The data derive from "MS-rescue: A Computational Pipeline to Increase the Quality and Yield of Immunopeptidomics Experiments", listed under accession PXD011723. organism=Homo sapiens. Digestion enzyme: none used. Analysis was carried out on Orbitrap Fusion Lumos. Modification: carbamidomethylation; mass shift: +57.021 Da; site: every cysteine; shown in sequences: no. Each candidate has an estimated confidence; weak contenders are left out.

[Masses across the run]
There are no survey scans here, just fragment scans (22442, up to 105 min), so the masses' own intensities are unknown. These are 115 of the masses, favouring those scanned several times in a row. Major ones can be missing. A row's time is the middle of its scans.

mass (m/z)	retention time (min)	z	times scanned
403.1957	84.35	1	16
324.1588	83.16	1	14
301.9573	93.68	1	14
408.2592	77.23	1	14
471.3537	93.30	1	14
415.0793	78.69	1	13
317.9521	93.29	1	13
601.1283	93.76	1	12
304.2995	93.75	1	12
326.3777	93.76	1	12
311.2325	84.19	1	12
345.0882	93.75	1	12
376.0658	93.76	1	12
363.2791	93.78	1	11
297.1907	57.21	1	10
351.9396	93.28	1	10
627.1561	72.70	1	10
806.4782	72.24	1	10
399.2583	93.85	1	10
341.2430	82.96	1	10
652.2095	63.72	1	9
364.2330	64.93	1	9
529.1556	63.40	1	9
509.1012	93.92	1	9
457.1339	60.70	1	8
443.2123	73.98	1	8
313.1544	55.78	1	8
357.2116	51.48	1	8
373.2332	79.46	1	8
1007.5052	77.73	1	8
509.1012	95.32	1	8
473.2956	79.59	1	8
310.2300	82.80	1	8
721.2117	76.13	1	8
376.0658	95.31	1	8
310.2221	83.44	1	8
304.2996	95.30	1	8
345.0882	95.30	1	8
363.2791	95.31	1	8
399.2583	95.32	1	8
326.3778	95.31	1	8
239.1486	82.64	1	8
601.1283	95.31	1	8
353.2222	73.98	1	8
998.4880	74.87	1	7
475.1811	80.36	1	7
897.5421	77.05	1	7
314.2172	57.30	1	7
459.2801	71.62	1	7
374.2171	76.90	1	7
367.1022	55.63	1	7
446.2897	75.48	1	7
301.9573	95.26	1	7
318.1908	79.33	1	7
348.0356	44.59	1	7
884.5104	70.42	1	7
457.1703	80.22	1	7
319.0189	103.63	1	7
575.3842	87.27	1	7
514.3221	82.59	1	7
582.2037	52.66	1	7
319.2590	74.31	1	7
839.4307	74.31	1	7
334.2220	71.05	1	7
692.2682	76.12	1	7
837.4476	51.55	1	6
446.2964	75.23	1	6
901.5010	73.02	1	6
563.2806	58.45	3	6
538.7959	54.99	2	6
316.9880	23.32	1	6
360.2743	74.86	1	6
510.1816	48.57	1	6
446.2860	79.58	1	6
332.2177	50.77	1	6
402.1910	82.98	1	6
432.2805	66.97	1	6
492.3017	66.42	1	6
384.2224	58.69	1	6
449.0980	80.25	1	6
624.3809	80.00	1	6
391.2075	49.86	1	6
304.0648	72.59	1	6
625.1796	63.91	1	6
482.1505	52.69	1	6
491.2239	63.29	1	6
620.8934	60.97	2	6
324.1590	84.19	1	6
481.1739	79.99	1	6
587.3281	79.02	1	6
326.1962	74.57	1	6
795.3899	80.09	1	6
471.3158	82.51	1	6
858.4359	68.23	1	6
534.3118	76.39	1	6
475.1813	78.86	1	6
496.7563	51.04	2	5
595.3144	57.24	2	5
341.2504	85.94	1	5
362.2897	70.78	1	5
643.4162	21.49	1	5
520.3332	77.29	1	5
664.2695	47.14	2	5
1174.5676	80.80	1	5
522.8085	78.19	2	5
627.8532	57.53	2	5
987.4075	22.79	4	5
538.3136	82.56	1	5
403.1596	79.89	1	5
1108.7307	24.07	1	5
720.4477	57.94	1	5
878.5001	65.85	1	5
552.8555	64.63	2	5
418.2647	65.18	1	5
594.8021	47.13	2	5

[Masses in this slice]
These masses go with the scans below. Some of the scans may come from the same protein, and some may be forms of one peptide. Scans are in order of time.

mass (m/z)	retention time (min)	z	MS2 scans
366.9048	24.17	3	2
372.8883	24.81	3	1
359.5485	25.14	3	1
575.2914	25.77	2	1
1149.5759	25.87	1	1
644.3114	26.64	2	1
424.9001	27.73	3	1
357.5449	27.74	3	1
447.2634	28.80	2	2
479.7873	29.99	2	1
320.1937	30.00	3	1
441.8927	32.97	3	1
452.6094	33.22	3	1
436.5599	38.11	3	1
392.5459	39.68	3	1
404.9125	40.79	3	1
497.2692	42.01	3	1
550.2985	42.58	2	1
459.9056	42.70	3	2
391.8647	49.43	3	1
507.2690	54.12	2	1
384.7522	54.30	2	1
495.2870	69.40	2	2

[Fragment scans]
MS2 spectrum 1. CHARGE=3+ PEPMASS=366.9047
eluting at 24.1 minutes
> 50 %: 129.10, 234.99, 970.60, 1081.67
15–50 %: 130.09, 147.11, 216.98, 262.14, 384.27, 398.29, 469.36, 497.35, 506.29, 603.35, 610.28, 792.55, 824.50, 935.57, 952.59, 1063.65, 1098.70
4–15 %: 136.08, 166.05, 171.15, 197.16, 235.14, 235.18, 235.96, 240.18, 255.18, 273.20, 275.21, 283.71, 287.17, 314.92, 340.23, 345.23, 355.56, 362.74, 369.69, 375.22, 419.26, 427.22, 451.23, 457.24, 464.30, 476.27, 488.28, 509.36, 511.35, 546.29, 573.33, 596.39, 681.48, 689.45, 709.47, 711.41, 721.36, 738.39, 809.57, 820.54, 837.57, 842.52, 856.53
What each peak is:
ion	m/z
y1-H2O	129.10
y1-NH3	130.09
y1	147.11
b4-NH3++	255.18
y2	262.14
y5++	287.17
b6++	362.74
y3	375.22
b3	398.29
y4	476.27
b4-NH3	509.36
y5	573.33
a7	809.57
b7-NH3	820.54
b7	837.57
b8-NH3	935.57
b8	952.59
y8	970.60
prec	1098.70
Possible identities:
#1 KIRKPTLDK: near certain, 99%
Protein: Very-long-chain 3-oxoacyl-CoA reductase (HSD17B12, Q53GQ0)

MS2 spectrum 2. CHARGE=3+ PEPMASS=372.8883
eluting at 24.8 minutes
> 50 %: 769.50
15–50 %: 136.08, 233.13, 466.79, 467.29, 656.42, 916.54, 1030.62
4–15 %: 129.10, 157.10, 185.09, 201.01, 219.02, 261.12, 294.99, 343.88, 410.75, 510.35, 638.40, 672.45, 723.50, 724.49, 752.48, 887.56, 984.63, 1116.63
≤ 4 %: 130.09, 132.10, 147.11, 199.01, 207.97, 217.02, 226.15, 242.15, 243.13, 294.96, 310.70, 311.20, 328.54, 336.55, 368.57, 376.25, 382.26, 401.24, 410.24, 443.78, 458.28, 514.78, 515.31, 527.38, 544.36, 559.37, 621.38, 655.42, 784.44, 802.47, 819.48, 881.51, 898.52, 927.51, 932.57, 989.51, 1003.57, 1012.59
What each peak is:
ion	m/z
y1	132.10
Imm-Y	136.08
a2	157.10
b2	185.09
int(PK)	226.15
int(PY-CO)	233.13
y2-H2O	242.15
y2-NH3	243.13
int(PY)	261.12
y8+++	343.88
int(PKR)	382.26
y7-NH3++	458.28
y7++	466.79
int(PKRK)	510.35
y8++	515.31
y4	544.36
y5-NH3	655.42
y5	672.45
y6-NH3	752.48
y6	769.50
y7	932.57
y8-NH3	1012.59
Possible identities:
#1 SPYPKRKQI: near certain, 99%
Protein: Poly [ADP-ribose] polymerase tankyrase-2 (TNKS2, Q9H2K2)

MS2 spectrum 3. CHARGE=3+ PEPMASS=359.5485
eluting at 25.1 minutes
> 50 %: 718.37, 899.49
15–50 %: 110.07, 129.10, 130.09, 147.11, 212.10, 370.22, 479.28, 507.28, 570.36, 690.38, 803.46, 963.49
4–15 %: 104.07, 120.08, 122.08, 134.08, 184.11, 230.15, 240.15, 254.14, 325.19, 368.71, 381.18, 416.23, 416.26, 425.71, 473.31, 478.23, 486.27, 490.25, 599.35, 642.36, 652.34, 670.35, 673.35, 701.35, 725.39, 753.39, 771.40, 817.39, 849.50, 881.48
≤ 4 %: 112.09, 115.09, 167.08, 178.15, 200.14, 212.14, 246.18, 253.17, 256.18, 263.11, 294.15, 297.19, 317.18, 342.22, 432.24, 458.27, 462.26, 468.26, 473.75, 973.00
What each peak is:
ion	m/z
Imm-H	110.07
Imm-R-NH3	112.09
b2-NH3++	120.08
y1-H2O	129.10
y1-NH3	130.09
y1	147.11
y2	246.18
b4++	254.14
b2	256.18
int(PNI)	325.19
a3	342.22
b3	370.22
b7++	416.23
y4	473.31
a4	479.28
b4-NH3	490.25
b4	507.28
y5	570.36
a6	690.38
b6-NH3	701.35
b6	718.37
Possible identities:
#1 RVNHPNIVK: near certain, 99%
Protein: Mitogen-activated protein kinase kinase kinase 7 (MAP3K7, O43318)

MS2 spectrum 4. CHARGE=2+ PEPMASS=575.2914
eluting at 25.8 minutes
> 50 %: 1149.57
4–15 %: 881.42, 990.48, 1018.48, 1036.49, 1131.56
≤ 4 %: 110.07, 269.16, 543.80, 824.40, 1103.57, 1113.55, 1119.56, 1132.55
What each peak is:
ion	m/z
Imm-H	110.07
y2	269.16
b9	824.40
b10	881.42
a11	990.48
b11	1018.48
prec	1149.57
Possible identities:
#1 SPRGPGQGSGHL: very likely, 90%
Protein: Arf-GAP with coiled-coil, ANK repeat and PH domain-containing protein 1 (ACAP1, Q15027)

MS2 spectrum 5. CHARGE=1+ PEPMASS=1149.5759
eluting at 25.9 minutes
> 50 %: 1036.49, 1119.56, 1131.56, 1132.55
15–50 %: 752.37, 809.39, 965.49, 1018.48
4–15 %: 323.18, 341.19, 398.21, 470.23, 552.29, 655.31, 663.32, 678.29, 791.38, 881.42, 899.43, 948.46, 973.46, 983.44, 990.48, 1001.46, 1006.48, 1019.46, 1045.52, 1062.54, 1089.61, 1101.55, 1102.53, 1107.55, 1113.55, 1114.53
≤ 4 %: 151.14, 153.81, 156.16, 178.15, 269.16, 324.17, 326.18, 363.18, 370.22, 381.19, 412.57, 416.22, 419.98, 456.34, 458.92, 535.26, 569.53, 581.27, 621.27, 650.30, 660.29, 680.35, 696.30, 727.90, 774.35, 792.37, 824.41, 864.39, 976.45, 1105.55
Same neutral mass as scan 4, in a different charge state and at about the same time. Shared peaks include scan 4's b10, b11 and y2.
What each peak is:
ion	m/z
y2	269.16
y3	326.18
b3	341.19
a4	370.22
b4	398.21
y5	470.23
b6-NH3	535.26
b6	552.29
y6-NH3	581.27
y7	655.31
b7-NH3	663.32
b7	680.35
y8	752.37
y9-H2O	791.38
y9	809.39
b10-NH3	864.39
b10	881.42
y10-NH3	948.46
y10	965.49
a11	990.48
b11-NH3	1001.46
b11	1018.48
y11-NH3	1045.52
y11	1062.54
prec-H2O	1131.56
prec-NH3	1132.55
Possible identities:
#1 SPRGPGQGSGHL: near certain, 99%
Protein: Arf-GAP with coiled-coil, ANK repeat and PH domain-containing protein 1 (ACAP1, Q15027)

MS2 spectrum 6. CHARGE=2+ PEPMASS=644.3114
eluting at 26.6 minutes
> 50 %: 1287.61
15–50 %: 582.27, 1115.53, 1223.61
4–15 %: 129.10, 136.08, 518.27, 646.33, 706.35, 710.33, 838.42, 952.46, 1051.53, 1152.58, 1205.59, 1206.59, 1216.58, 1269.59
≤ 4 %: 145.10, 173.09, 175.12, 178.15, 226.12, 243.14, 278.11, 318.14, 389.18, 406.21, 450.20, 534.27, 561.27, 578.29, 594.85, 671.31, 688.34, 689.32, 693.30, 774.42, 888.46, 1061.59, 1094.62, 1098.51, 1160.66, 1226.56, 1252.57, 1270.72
What each peak is:
ion	m/z
Imm-Y	136.08
a2	145.10
b2	173.09
y1	175.12
b3-H2O	318.14
int(YNK)	406.21
b4	450.20
y4-CH4SO	518.27
int(YNKQ)	534.27
b5-NH3	561.27
b5	578.29
y4	582.27
y5-CH4SO	646.33
b6-H2O	688.34
b6-NH3	689.32
y5-NH3	693.30
b6	706.35
y5	710.33
y6-CH4SO	774.42
y6	838.42
y7-CH4SO	888.46
y7	952.46
y8-CH4SO	1051.53
y8-NH3	1098.51
y8	1115.53
y9-CH4SO	1152.58
y9	1216.58
prec	1287.61
Possible identities:
#1 ATYNKQPM[Oxidation]YR: near certain, 99%
Protein: DNA (cytosine-5)-methyltransferase 3A (DNMT3A, Q9Y6K1)

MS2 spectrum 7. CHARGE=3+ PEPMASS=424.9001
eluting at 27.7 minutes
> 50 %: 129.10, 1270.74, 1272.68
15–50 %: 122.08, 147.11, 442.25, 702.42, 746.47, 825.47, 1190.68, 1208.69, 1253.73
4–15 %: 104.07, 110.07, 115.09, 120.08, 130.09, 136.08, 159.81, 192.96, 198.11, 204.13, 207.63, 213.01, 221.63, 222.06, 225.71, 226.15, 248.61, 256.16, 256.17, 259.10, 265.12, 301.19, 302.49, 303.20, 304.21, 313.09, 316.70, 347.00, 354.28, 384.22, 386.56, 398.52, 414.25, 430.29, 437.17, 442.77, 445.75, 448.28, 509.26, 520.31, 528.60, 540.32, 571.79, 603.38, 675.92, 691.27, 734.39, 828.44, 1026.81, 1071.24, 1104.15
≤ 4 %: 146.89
What each peak is:
ion	m/z
b2-NH3++	120.08
y1-H2O	129.10
y1-NH3	130.09
y1	147.11
y2	204.13
b3++	221.63
b2	256.17
y3	301.19
y4-CH4SO	384.22
b3	442.25
y9++	509.26
b7	825.47
prec	1272.68
Possible identities:
#1 RVWPGTKM[Oxidation]PGK: near certain, 99%
Protein: Large ribosomal subunit protein uL3m (MRPL3, P09001)

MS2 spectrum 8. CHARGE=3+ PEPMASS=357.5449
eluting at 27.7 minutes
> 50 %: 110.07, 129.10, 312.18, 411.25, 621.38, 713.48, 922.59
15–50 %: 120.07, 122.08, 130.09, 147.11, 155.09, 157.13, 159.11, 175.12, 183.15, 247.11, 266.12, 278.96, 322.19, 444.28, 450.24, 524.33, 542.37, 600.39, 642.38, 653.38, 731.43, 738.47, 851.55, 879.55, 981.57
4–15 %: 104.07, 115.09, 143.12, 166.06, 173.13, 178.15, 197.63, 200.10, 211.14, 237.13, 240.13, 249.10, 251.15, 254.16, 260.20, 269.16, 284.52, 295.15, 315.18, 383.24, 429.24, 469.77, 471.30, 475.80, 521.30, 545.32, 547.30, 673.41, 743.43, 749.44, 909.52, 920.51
What each peak is:
ion	m/z
y1-H2O	129.10
y1-NH3	130.09
y1	147.11
b2	200.10
y2	260.20
b4	429.24
y4	444.28
y5	545.32
y6	642.38
y7	743.43
y9-H2O	981.57
Possible identities:
#1 AQKTPTSPLK: very likely, 90%
Protein: SWI/SNF-related matrix-associated actin-dependent regulator of chromatin subfamily A member 5 (SMARCA5, O60264)

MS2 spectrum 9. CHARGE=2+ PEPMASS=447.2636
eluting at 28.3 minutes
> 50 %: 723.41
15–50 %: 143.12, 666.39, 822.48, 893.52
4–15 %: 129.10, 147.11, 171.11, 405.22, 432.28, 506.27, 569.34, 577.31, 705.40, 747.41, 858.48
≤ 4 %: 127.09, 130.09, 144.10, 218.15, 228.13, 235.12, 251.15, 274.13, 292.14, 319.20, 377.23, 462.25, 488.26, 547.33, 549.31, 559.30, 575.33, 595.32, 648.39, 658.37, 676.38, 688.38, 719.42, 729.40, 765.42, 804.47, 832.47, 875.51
What each peak is:
ion	m/z
y1-H2O	129.10
y1-NH3	130.09
a2	143.12
y1	147.11
b2	171.11
y2	218.15
b3	228.13
int(PH)	235.12
int(HL)	251.15
int(GPH)	292.14
y3	319.20
int(GPHL)	405.22
y4	432.28
b5	462.25
a6	547.33
y5	569.34
b6	575.33
y6-H2O	648.39
b7-H2O	658.37
y6	666.39
b7	676.38
y7-H2O	705.40
a8	719.42
y7	723.41
b8-H2O	729.40
b8	747.41
y8-H2O	804.47
y8	822.48
prec	893.52
Possible identities:
#1 AVGPHLTAK: near certain, 99%
Protein: Tumor necrosis factor alpha-induced protein 8-like protein 1 (TNFAIP8L1, Q8WVP5)

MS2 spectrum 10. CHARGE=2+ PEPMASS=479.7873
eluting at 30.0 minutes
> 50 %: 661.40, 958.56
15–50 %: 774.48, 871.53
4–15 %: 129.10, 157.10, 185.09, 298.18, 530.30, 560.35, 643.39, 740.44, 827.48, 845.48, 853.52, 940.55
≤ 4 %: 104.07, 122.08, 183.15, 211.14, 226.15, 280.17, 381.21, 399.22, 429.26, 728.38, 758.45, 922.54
What each peak is:
ion	m/z
a2	157.10
int(PI-CO)	183.15
b2	185.09
int(PI)	211.14
b3-H2O	280.17
b3	298.18
b4-H2O	381.21
b4	399.22
int(GRSK)	429.26
y5	560.35
y6-H2O	643.39
y6	661.40
y7	774.48
b8	827.48
y8-H2O	853.52
y8	871.53
prec	958.56
Possible identities:
#1 SPITGRSKL: near certain, 99%
Protein: Metalloendopeptidase OMA1, mitochondrial (OMA1, Q96E52)

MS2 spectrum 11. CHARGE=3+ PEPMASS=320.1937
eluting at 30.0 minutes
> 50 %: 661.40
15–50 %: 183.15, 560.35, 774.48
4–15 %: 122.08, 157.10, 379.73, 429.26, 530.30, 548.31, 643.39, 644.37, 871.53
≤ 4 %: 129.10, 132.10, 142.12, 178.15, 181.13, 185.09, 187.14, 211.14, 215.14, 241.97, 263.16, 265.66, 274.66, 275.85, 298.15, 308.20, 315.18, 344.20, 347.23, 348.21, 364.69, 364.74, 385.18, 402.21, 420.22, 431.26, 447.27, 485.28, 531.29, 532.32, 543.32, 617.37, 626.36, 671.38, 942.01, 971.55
The same neutral mass as scan 10, in a different charge state and at about the same time. The peaks in common include scan 10's b2, y5, y6, y7 and y8.
What each peak is:
ion	m/z
y1	132.10
a2	157.10
int(PI-CO)	183.15
b2	185.09
int(IT-CO)	187.14
int(PI)	211.14
int(IT)	215.14
int(TGR)	315.18
y3	347.23
int(TGRS)	402.21
int(GRSK)	429.26
y5-NH3	543.32
y5	560.35
y6-H2O	643.39
y6-NH3	644.37
y6	661.40
y7	774.48
y8	871.53
Possible identities:
#1 SPITGRSKL: near certain, 99%
Protein: Metalloendopeptidase OMA1, mitochondrial (OMA1, Q96E52)

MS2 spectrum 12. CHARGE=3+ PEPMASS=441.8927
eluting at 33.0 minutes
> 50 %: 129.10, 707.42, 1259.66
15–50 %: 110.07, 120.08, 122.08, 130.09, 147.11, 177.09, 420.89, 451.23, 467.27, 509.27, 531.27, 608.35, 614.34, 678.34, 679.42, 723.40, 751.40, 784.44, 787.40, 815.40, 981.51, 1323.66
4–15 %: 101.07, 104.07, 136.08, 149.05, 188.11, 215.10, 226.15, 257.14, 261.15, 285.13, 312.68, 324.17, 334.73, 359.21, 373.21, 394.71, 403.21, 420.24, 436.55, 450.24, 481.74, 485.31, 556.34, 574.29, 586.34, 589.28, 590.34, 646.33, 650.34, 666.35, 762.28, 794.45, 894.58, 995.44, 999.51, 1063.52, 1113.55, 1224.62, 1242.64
What each peak is:
ion	m/z
Imm-Q	101.07
Imm-H	110.07
Imm-F	120.08
y1-H2O	129.10
y1-NH3	130.09
y1	147.11
y2	261.15
b3	403.21
b4-CH4SO	467.27
b7++	481.74
y4	509.27
b4	531.27
b9++	589.28
b5-CH4SO	614.34
y5	646.33
a5	650.34
b5	678.34
b6-CH4SO	751.40
a6	787.40
b6	815.40
b8-CH4SO	999.51
b8	1063.52
b9-CH4SO	1113.55
prec	1323.66
Possible identities:
#1 RM[Oxidation]VQFHFTNK: near certain, 99%
Protein: Mediator of RNA polymerase II transcription subunit 25 (MED25, Q71SY5)

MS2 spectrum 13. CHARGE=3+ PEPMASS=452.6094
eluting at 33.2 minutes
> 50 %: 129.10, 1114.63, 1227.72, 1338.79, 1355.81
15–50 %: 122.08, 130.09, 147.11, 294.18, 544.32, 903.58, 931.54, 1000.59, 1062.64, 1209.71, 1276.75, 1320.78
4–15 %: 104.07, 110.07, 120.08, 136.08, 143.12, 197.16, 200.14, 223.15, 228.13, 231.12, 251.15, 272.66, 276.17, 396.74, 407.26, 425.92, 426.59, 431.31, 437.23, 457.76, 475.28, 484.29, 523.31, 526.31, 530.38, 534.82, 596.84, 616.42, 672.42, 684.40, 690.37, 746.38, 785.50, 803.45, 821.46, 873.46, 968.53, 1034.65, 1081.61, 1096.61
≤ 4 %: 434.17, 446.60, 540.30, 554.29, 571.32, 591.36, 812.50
What each peak is:
ion	m/z
Imm-H	110.07
Imm-F	120.08
y1-H2O	129.10
y1-NH3	130.09
y1	147.11
int(IN-CO)	200.14
int(HI-CO)	223.15
int(IN)	228.13
int(HI)	251.15
y4++	272.66
y2-H2O	276.17
y2	294.18
y3	407.26
prec-H2O+++	446.60
b8++	475.28
b9-NH3++	523.31
y4	544.32
b5-NH3	554.29
b5	571.32
b10-NH3++	596.84
y5	672.42
b6	684.40
y6	785.50
b7	812.50
b8-H2O	931.54
y8	1000.59
a9	1034.65
b9	1062.64
y9-H2O	1096.61
y9	1114.63
b10	1209.71
y10	1227.72
prec	1355.81
Possible identities:
#1 KINSQLKHIFK: near certain, 99%
Protein: Kinesin-like protein KIF11 (KIF11, P52732)

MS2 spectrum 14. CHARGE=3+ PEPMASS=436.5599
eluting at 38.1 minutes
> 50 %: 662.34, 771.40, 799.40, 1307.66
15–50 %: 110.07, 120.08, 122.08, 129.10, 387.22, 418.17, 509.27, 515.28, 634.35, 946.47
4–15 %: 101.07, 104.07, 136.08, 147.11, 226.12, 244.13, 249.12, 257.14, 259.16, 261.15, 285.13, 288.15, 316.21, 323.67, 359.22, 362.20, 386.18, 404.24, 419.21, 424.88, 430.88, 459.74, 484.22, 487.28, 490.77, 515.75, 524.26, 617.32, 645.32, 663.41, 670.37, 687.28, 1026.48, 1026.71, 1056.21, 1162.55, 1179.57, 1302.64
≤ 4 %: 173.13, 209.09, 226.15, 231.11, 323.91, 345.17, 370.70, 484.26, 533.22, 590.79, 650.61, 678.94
Relative to scan 12, this peptide measures about 16.00 Da lighter. The peaks in common include that scan's y1, y2 and y4. Shifted by that mass: that scan's b3 to 387.22, b4 to 515.28, b5 to 662.34, b6 to 799.40.
What each peak is:
ion	m/z
Imm-Q	101.07
Imm-H	110.07
Imm-F	120.08
y1-H2O	129.10
y1	147.11
int(FT-H2O)	231.11
y2-NH3	244.13
int(FT)	249.12
int(FH-CO)	257.14
y2	261.15
int(FH)	285.13
b2	288.15
y5++	323.67
y3-NH3	345.17
a3	359.22
y3	362.20
int(HFT)	386.18
b3	387.22
prec-NH3+++	430.88
a4	487.28
y4	509.27
b4	515.28
b8++	524.26
a5	634.35
b5-NH3	645.32
b5	662.34
a6	771.40
b6	799.40
b7	946.47
prec	1307.66
Possible identities:
#1 RMVQFHFTNK: near certain, 99%
Protein: Mediator of RNA polymerase II transcription subunit 25 (MED25, Q71SY5)

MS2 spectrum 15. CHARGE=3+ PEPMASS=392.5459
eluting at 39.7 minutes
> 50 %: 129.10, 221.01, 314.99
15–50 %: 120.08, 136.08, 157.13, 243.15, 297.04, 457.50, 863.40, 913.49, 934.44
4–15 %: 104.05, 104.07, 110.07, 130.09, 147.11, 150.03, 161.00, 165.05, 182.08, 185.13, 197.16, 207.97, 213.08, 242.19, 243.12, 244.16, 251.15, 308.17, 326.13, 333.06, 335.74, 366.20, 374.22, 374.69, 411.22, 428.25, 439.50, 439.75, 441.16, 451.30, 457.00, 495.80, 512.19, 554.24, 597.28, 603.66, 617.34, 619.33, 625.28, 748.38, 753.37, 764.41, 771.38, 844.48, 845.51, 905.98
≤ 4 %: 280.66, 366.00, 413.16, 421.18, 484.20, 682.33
What each peak is:
ion	m/z
Imm-M	104.05
Imm-H	110.07
Imm-Y	136.08
y1	182.08
b2	242.19
y4++	280.66
int(GHL)	308.17
int(MGH)	326.13
y6++	374.69
b4-NH3	411.22
b4	428.25
int(DMGH)	441.16
y5	617.34
y6	748.38
b7	753.37
y7	863.40
y8	934.44
Possible identities:
#1 KIADMGHLKY: near certain, 99%
Protein: Proliferating cell nuclear antigen (PCNA, P12004)

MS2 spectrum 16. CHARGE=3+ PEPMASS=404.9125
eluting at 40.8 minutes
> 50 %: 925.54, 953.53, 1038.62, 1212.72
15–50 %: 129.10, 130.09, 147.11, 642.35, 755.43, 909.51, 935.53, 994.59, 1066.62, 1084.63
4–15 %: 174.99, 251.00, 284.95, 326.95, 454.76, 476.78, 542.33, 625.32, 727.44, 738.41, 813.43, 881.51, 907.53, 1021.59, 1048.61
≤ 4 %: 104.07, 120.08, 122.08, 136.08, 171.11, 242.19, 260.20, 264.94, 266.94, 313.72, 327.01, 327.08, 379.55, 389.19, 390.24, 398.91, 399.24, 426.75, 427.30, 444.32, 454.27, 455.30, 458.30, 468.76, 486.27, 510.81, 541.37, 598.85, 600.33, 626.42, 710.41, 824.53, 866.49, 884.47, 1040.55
What each peak is:
ion	m/z
y1-H2O	129.10
y1-NH3	130.09
y1	147.11
y2-H2O	242.19
y2	260.20
b3	389.19
prec-H2O+++	398.91
b7++	426.75
y4	458.30
b5-NH3	625.32
b5	642.35
a6	727.44
b6-NH3	738.41
b6	755.43
y7	824.53
a8	925.54
b8	953.53
a9	1038.62
b9-H2O	1048.61
b9	1066.62
prec	1212.72
Possible identities:
#1 RTMPRIPTLK: near certain, 99%
Protein: Cytokine receptor common subunit gamma (IL2RG, P31785)

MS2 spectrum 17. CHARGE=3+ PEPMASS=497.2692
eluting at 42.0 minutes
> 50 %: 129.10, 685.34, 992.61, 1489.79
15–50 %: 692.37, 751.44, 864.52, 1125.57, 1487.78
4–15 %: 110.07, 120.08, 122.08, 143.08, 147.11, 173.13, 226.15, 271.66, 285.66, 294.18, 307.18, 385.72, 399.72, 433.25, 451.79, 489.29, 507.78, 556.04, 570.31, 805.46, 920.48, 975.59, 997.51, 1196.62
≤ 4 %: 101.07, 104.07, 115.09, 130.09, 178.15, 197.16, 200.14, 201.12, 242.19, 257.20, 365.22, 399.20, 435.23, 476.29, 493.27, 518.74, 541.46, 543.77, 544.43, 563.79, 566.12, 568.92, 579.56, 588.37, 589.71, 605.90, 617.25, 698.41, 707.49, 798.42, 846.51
What each peak is:
ion	m/z
Imm-Q	101.07
Imm-H	110.07
Imm-F	120.08
y1-H2O	129.10
y1-NH3	130.09
y1	147.11
b4++	285.66
y2	294.18
y3	365.22
int(AQQA)	399.20
b6++	399.72
b3	433.25
b7++	435.23
y4	493.27
b4	570.31
b5	685.34
y6	692.37
b6	798.42
y7	805.46
y8	920.48
b8	997.51
b9	1125.57
b10	1196.62
prec	1489.79
Possible identities:
#1 RLYHDIAQQAFK: near certain, 99%
Protein: Eukaryotic translation initiation factor 3 subunit A (EIF3A, Q14152)

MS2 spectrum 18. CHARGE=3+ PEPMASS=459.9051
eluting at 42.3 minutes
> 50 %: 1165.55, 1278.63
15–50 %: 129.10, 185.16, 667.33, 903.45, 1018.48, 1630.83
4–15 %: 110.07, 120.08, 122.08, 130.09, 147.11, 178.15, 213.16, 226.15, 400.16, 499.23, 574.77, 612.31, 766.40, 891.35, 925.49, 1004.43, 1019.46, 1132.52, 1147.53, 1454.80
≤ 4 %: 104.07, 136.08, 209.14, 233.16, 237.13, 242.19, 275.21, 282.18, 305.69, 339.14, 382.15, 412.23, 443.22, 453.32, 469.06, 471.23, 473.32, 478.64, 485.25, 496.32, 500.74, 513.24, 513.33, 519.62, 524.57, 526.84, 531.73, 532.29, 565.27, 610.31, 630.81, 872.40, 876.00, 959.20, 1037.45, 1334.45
What each peak is: -
Possible identities: unknown

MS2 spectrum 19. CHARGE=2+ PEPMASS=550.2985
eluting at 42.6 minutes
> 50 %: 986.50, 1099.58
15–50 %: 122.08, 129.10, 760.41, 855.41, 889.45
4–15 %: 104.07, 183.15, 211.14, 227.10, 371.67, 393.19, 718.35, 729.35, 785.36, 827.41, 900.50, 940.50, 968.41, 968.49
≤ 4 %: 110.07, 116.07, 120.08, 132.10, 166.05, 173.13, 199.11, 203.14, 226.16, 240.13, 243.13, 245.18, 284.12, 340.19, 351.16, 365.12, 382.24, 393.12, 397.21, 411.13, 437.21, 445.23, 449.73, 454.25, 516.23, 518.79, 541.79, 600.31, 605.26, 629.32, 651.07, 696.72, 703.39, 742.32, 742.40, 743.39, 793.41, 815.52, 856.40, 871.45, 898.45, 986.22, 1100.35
What each peak is:
ion	m/z
Imm-H	110.07
y1	132.10
a2	183.15
int(PE-CO)	199.11
b2	211.14
int(PE)	227.10
y2	245.18
int(PEG)	284.12
b3	340.19
y3	382.24
b4	397.21
y8++	445.23
prec-NH3++	541.79
int(PEGPSH)	605.26
y6	703.39
b7	718.35
y7-H2O	742.40
y7	760.41
a8	827.41
b8	855.41
y8-H2O	871.45
y8	889.45
a9	940.50
b9	968.49
y9	986.50
prec	1099.58
Possible identities:
#1 LPEGPSHHLL: near certain, 99%
Protein: Microtubule organization protein AKNA (AKNA, Q7Z591)

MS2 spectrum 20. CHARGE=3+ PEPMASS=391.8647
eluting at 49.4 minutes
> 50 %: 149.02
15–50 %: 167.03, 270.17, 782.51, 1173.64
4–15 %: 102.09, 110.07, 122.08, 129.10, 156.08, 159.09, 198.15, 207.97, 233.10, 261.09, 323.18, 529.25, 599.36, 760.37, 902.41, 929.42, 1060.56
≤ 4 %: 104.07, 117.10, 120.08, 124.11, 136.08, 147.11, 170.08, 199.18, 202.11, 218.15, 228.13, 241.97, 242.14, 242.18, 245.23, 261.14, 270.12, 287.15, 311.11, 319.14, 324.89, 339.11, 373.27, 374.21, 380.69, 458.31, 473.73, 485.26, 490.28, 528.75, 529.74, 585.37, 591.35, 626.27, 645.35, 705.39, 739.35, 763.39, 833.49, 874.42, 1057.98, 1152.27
What each peak is:
ion	m/z
Imm-H	110.07
Imm-Y	136.08
y1	156.08
Imm-W	159.09
b2	228.13
y2	319.14
y5++	323.18
y6++	380.69
y7++	473.73
y8-H2O++	528.75
y5	645.35
y6	760.37
y7-NH3	929.42
Possible identities:
#1 VQWDGRLYH: near certain, 99%
Protein: tRNA wybutosine-synthesizing protein 4 (LCMT2, O60294)

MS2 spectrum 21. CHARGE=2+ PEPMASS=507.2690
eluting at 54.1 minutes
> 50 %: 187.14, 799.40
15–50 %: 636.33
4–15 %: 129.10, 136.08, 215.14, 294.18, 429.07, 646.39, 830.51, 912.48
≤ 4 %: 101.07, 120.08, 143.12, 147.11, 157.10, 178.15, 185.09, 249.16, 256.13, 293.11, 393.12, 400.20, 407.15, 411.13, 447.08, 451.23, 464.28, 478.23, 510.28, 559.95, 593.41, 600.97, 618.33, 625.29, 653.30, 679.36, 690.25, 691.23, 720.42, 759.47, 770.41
What each peak is:
ion	m/z
Imm-F	120.08
y1-H2O	129.10
Imm-Y	136.08
y1	147.11
int(GV)	157.10
a2	187.14
b2	215.14
int(YE)	293.11
y2	294.18
y7++	400.20
int(YEGG)	407.15
y6-H2O	618.33
y6	636.33
y7	799.40
y8	912.48
Possible identities:
#1 TLYEGGVFK: near certain, 99%
Protein: Ubiquitin-conjugating enzyme E2 G1 (UBE2G1, P62253)

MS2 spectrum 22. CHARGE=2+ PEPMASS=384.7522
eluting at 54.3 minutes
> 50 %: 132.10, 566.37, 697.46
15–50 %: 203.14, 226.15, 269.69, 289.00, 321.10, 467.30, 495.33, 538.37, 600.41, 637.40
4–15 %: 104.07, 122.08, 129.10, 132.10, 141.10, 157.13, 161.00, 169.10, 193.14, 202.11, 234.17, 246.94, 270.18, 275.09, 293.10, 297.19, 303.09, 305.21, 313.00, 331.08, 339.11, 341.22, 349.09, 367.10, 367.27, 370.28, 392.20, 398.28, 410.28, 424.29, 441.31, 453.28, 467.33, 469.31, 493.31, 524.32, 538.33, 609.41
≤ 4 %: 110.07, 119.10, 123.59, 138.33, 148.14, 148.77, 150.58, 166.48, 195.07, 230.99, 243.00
What each peak is:
ion	m/z
y1	132.10
a2	141.10
b2	169.10
y2	203.14
int(PK)	226.15
int(LGV)	270.18
b3	297.19
y4-H2O	341.22
int(KLGV)	398.28
b4	410.28
b5	467.30
int(PKLGV)	495.33
a6	538.37
b6	566.37
y6	600.41
a7	609.41
b7	637.40
y7	697.46
Possible identities:
#1 APKLGVAL: near certain, 99%
Protein: AP-5 complex subunit beta-1 (AP5B1, Q2VPB7)

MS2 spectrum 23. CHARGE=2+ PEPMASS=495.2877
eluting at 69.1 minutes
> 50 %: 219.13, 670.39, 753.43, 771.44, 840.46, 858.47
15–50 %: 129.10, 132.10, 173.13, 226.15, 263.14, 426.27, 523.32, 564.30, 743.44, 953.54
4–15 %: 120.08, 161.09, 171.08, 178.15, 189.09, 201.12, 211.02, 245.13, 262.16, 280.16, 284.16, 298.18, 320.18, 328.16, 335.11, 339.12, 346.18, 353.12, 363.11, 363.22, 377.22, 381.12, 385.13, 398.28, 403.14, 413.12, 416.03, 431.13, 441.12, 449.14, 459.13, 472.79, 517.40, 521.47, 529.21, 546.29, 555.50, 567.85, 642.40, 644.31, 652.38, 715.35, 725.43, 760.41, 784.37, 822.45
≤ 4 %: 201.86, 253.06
What each peak is:
ion	m/z
Imm-F	120.08
y1	132.10
int(TS-CO)	161.09
int(TS-H2O)	171.08
int(TS)	189.09
y2-H2O	201.12
y2	219.13
b2	226.15
int(PF)	245.13
b5++	262.16
int(PSL-H2O)	280.16
int(PSL)	298.18
y3	320.18
int(PFT-H2O)	328.16
int(PFT)	346.18
b7-H2O++	377.22
a4	398.28
b4	426.27
b5	523.32
y5-H2O	546.29
y5	564.30
a6	642.40
b6-H2O	652.38
b6	670.39
a7	743.44
b7-H2O	753.43
b7	771.44
b8-H2O	840.46
b8	858.47
Possible identities:
#1 KPSLPFTSL: near certain, 99%
Protein: Cytokine receptor common subunit gamma (IL2RG, P31785)

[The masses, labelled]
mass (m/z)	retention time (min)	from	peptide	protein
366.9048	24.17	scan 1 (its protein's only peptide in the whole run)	KIRKPTLDK	HSD17B12 (rests on one peptide)
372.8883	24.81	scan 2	SPYPKRKQI	TNKS2
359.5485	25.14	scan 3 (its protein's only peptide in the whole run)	RVNHPNIVK	MAP3K7 (rests on one peptide)
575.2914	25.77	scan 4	SPRGPGQGSGHL	ACAP1
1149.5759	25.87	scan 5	SPRGPGQGSGHL	ACAP1
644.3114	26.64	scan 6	ATYNKQPM[Oxidation]YR	DNMT3A
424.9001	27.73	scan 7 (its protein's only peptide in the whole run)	RVWPGTKM[Oxidation]PGK	MRPL3 (rests on one peptide)
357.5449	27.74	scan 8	AQKTPTSPLK	SMARCA5
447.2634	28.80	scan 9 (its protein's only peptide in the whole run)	AVGPHLTAK	TNFAIP8L1 (rests on one peptide)
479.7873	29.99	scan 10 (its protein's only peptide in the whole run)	SPITGRSKL	OMA1 (rests on one peptide)
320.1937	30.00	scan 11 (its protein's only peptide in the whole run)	SPITGRSKL	OMA1 (rests on one peptide)
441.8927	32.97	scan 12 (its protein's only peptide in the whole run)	RM[Oxidation]VQFHFTNK	MED25 (rests on one peptide)
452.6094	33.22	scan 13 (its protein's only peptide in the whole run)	KINSQLKHIFK	KIF11 (rests on one peptide)
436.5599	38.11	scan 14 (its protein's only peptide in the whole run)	RMVQFHFTNK	MED25 (rests on one peptide)
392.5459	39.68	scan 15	KIADMGHLKY	PCNA
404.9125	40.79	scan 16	RTMPRIPTLK	IL2RG
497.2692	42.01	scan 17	RLYHDIAQQAFK	EIF3A
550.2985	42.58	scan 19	LPEGPSHHLL	AKNA
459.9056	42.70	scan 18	not assigned	-
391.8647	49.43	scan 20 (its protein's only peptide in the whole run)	VQWDGRLYH	LCMT2 (rests on one peptide)
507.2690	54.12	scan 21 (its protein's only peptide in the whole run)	TLYEGGVFK	UBE2G1 (rests on one peptide)
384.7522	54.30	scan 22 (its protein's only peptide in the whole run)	APKLGVAL	AP5B1 (rests on one peptide)
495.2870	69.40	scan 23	KPSLPFTSL	IL2RG

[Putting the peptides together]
- Scans 16 and 23: 2 peptides of Cytokine receptor common subunit gamma (IL2RG, P31785). These scans cover residues 3-11 and 285-294 of its 369 residues.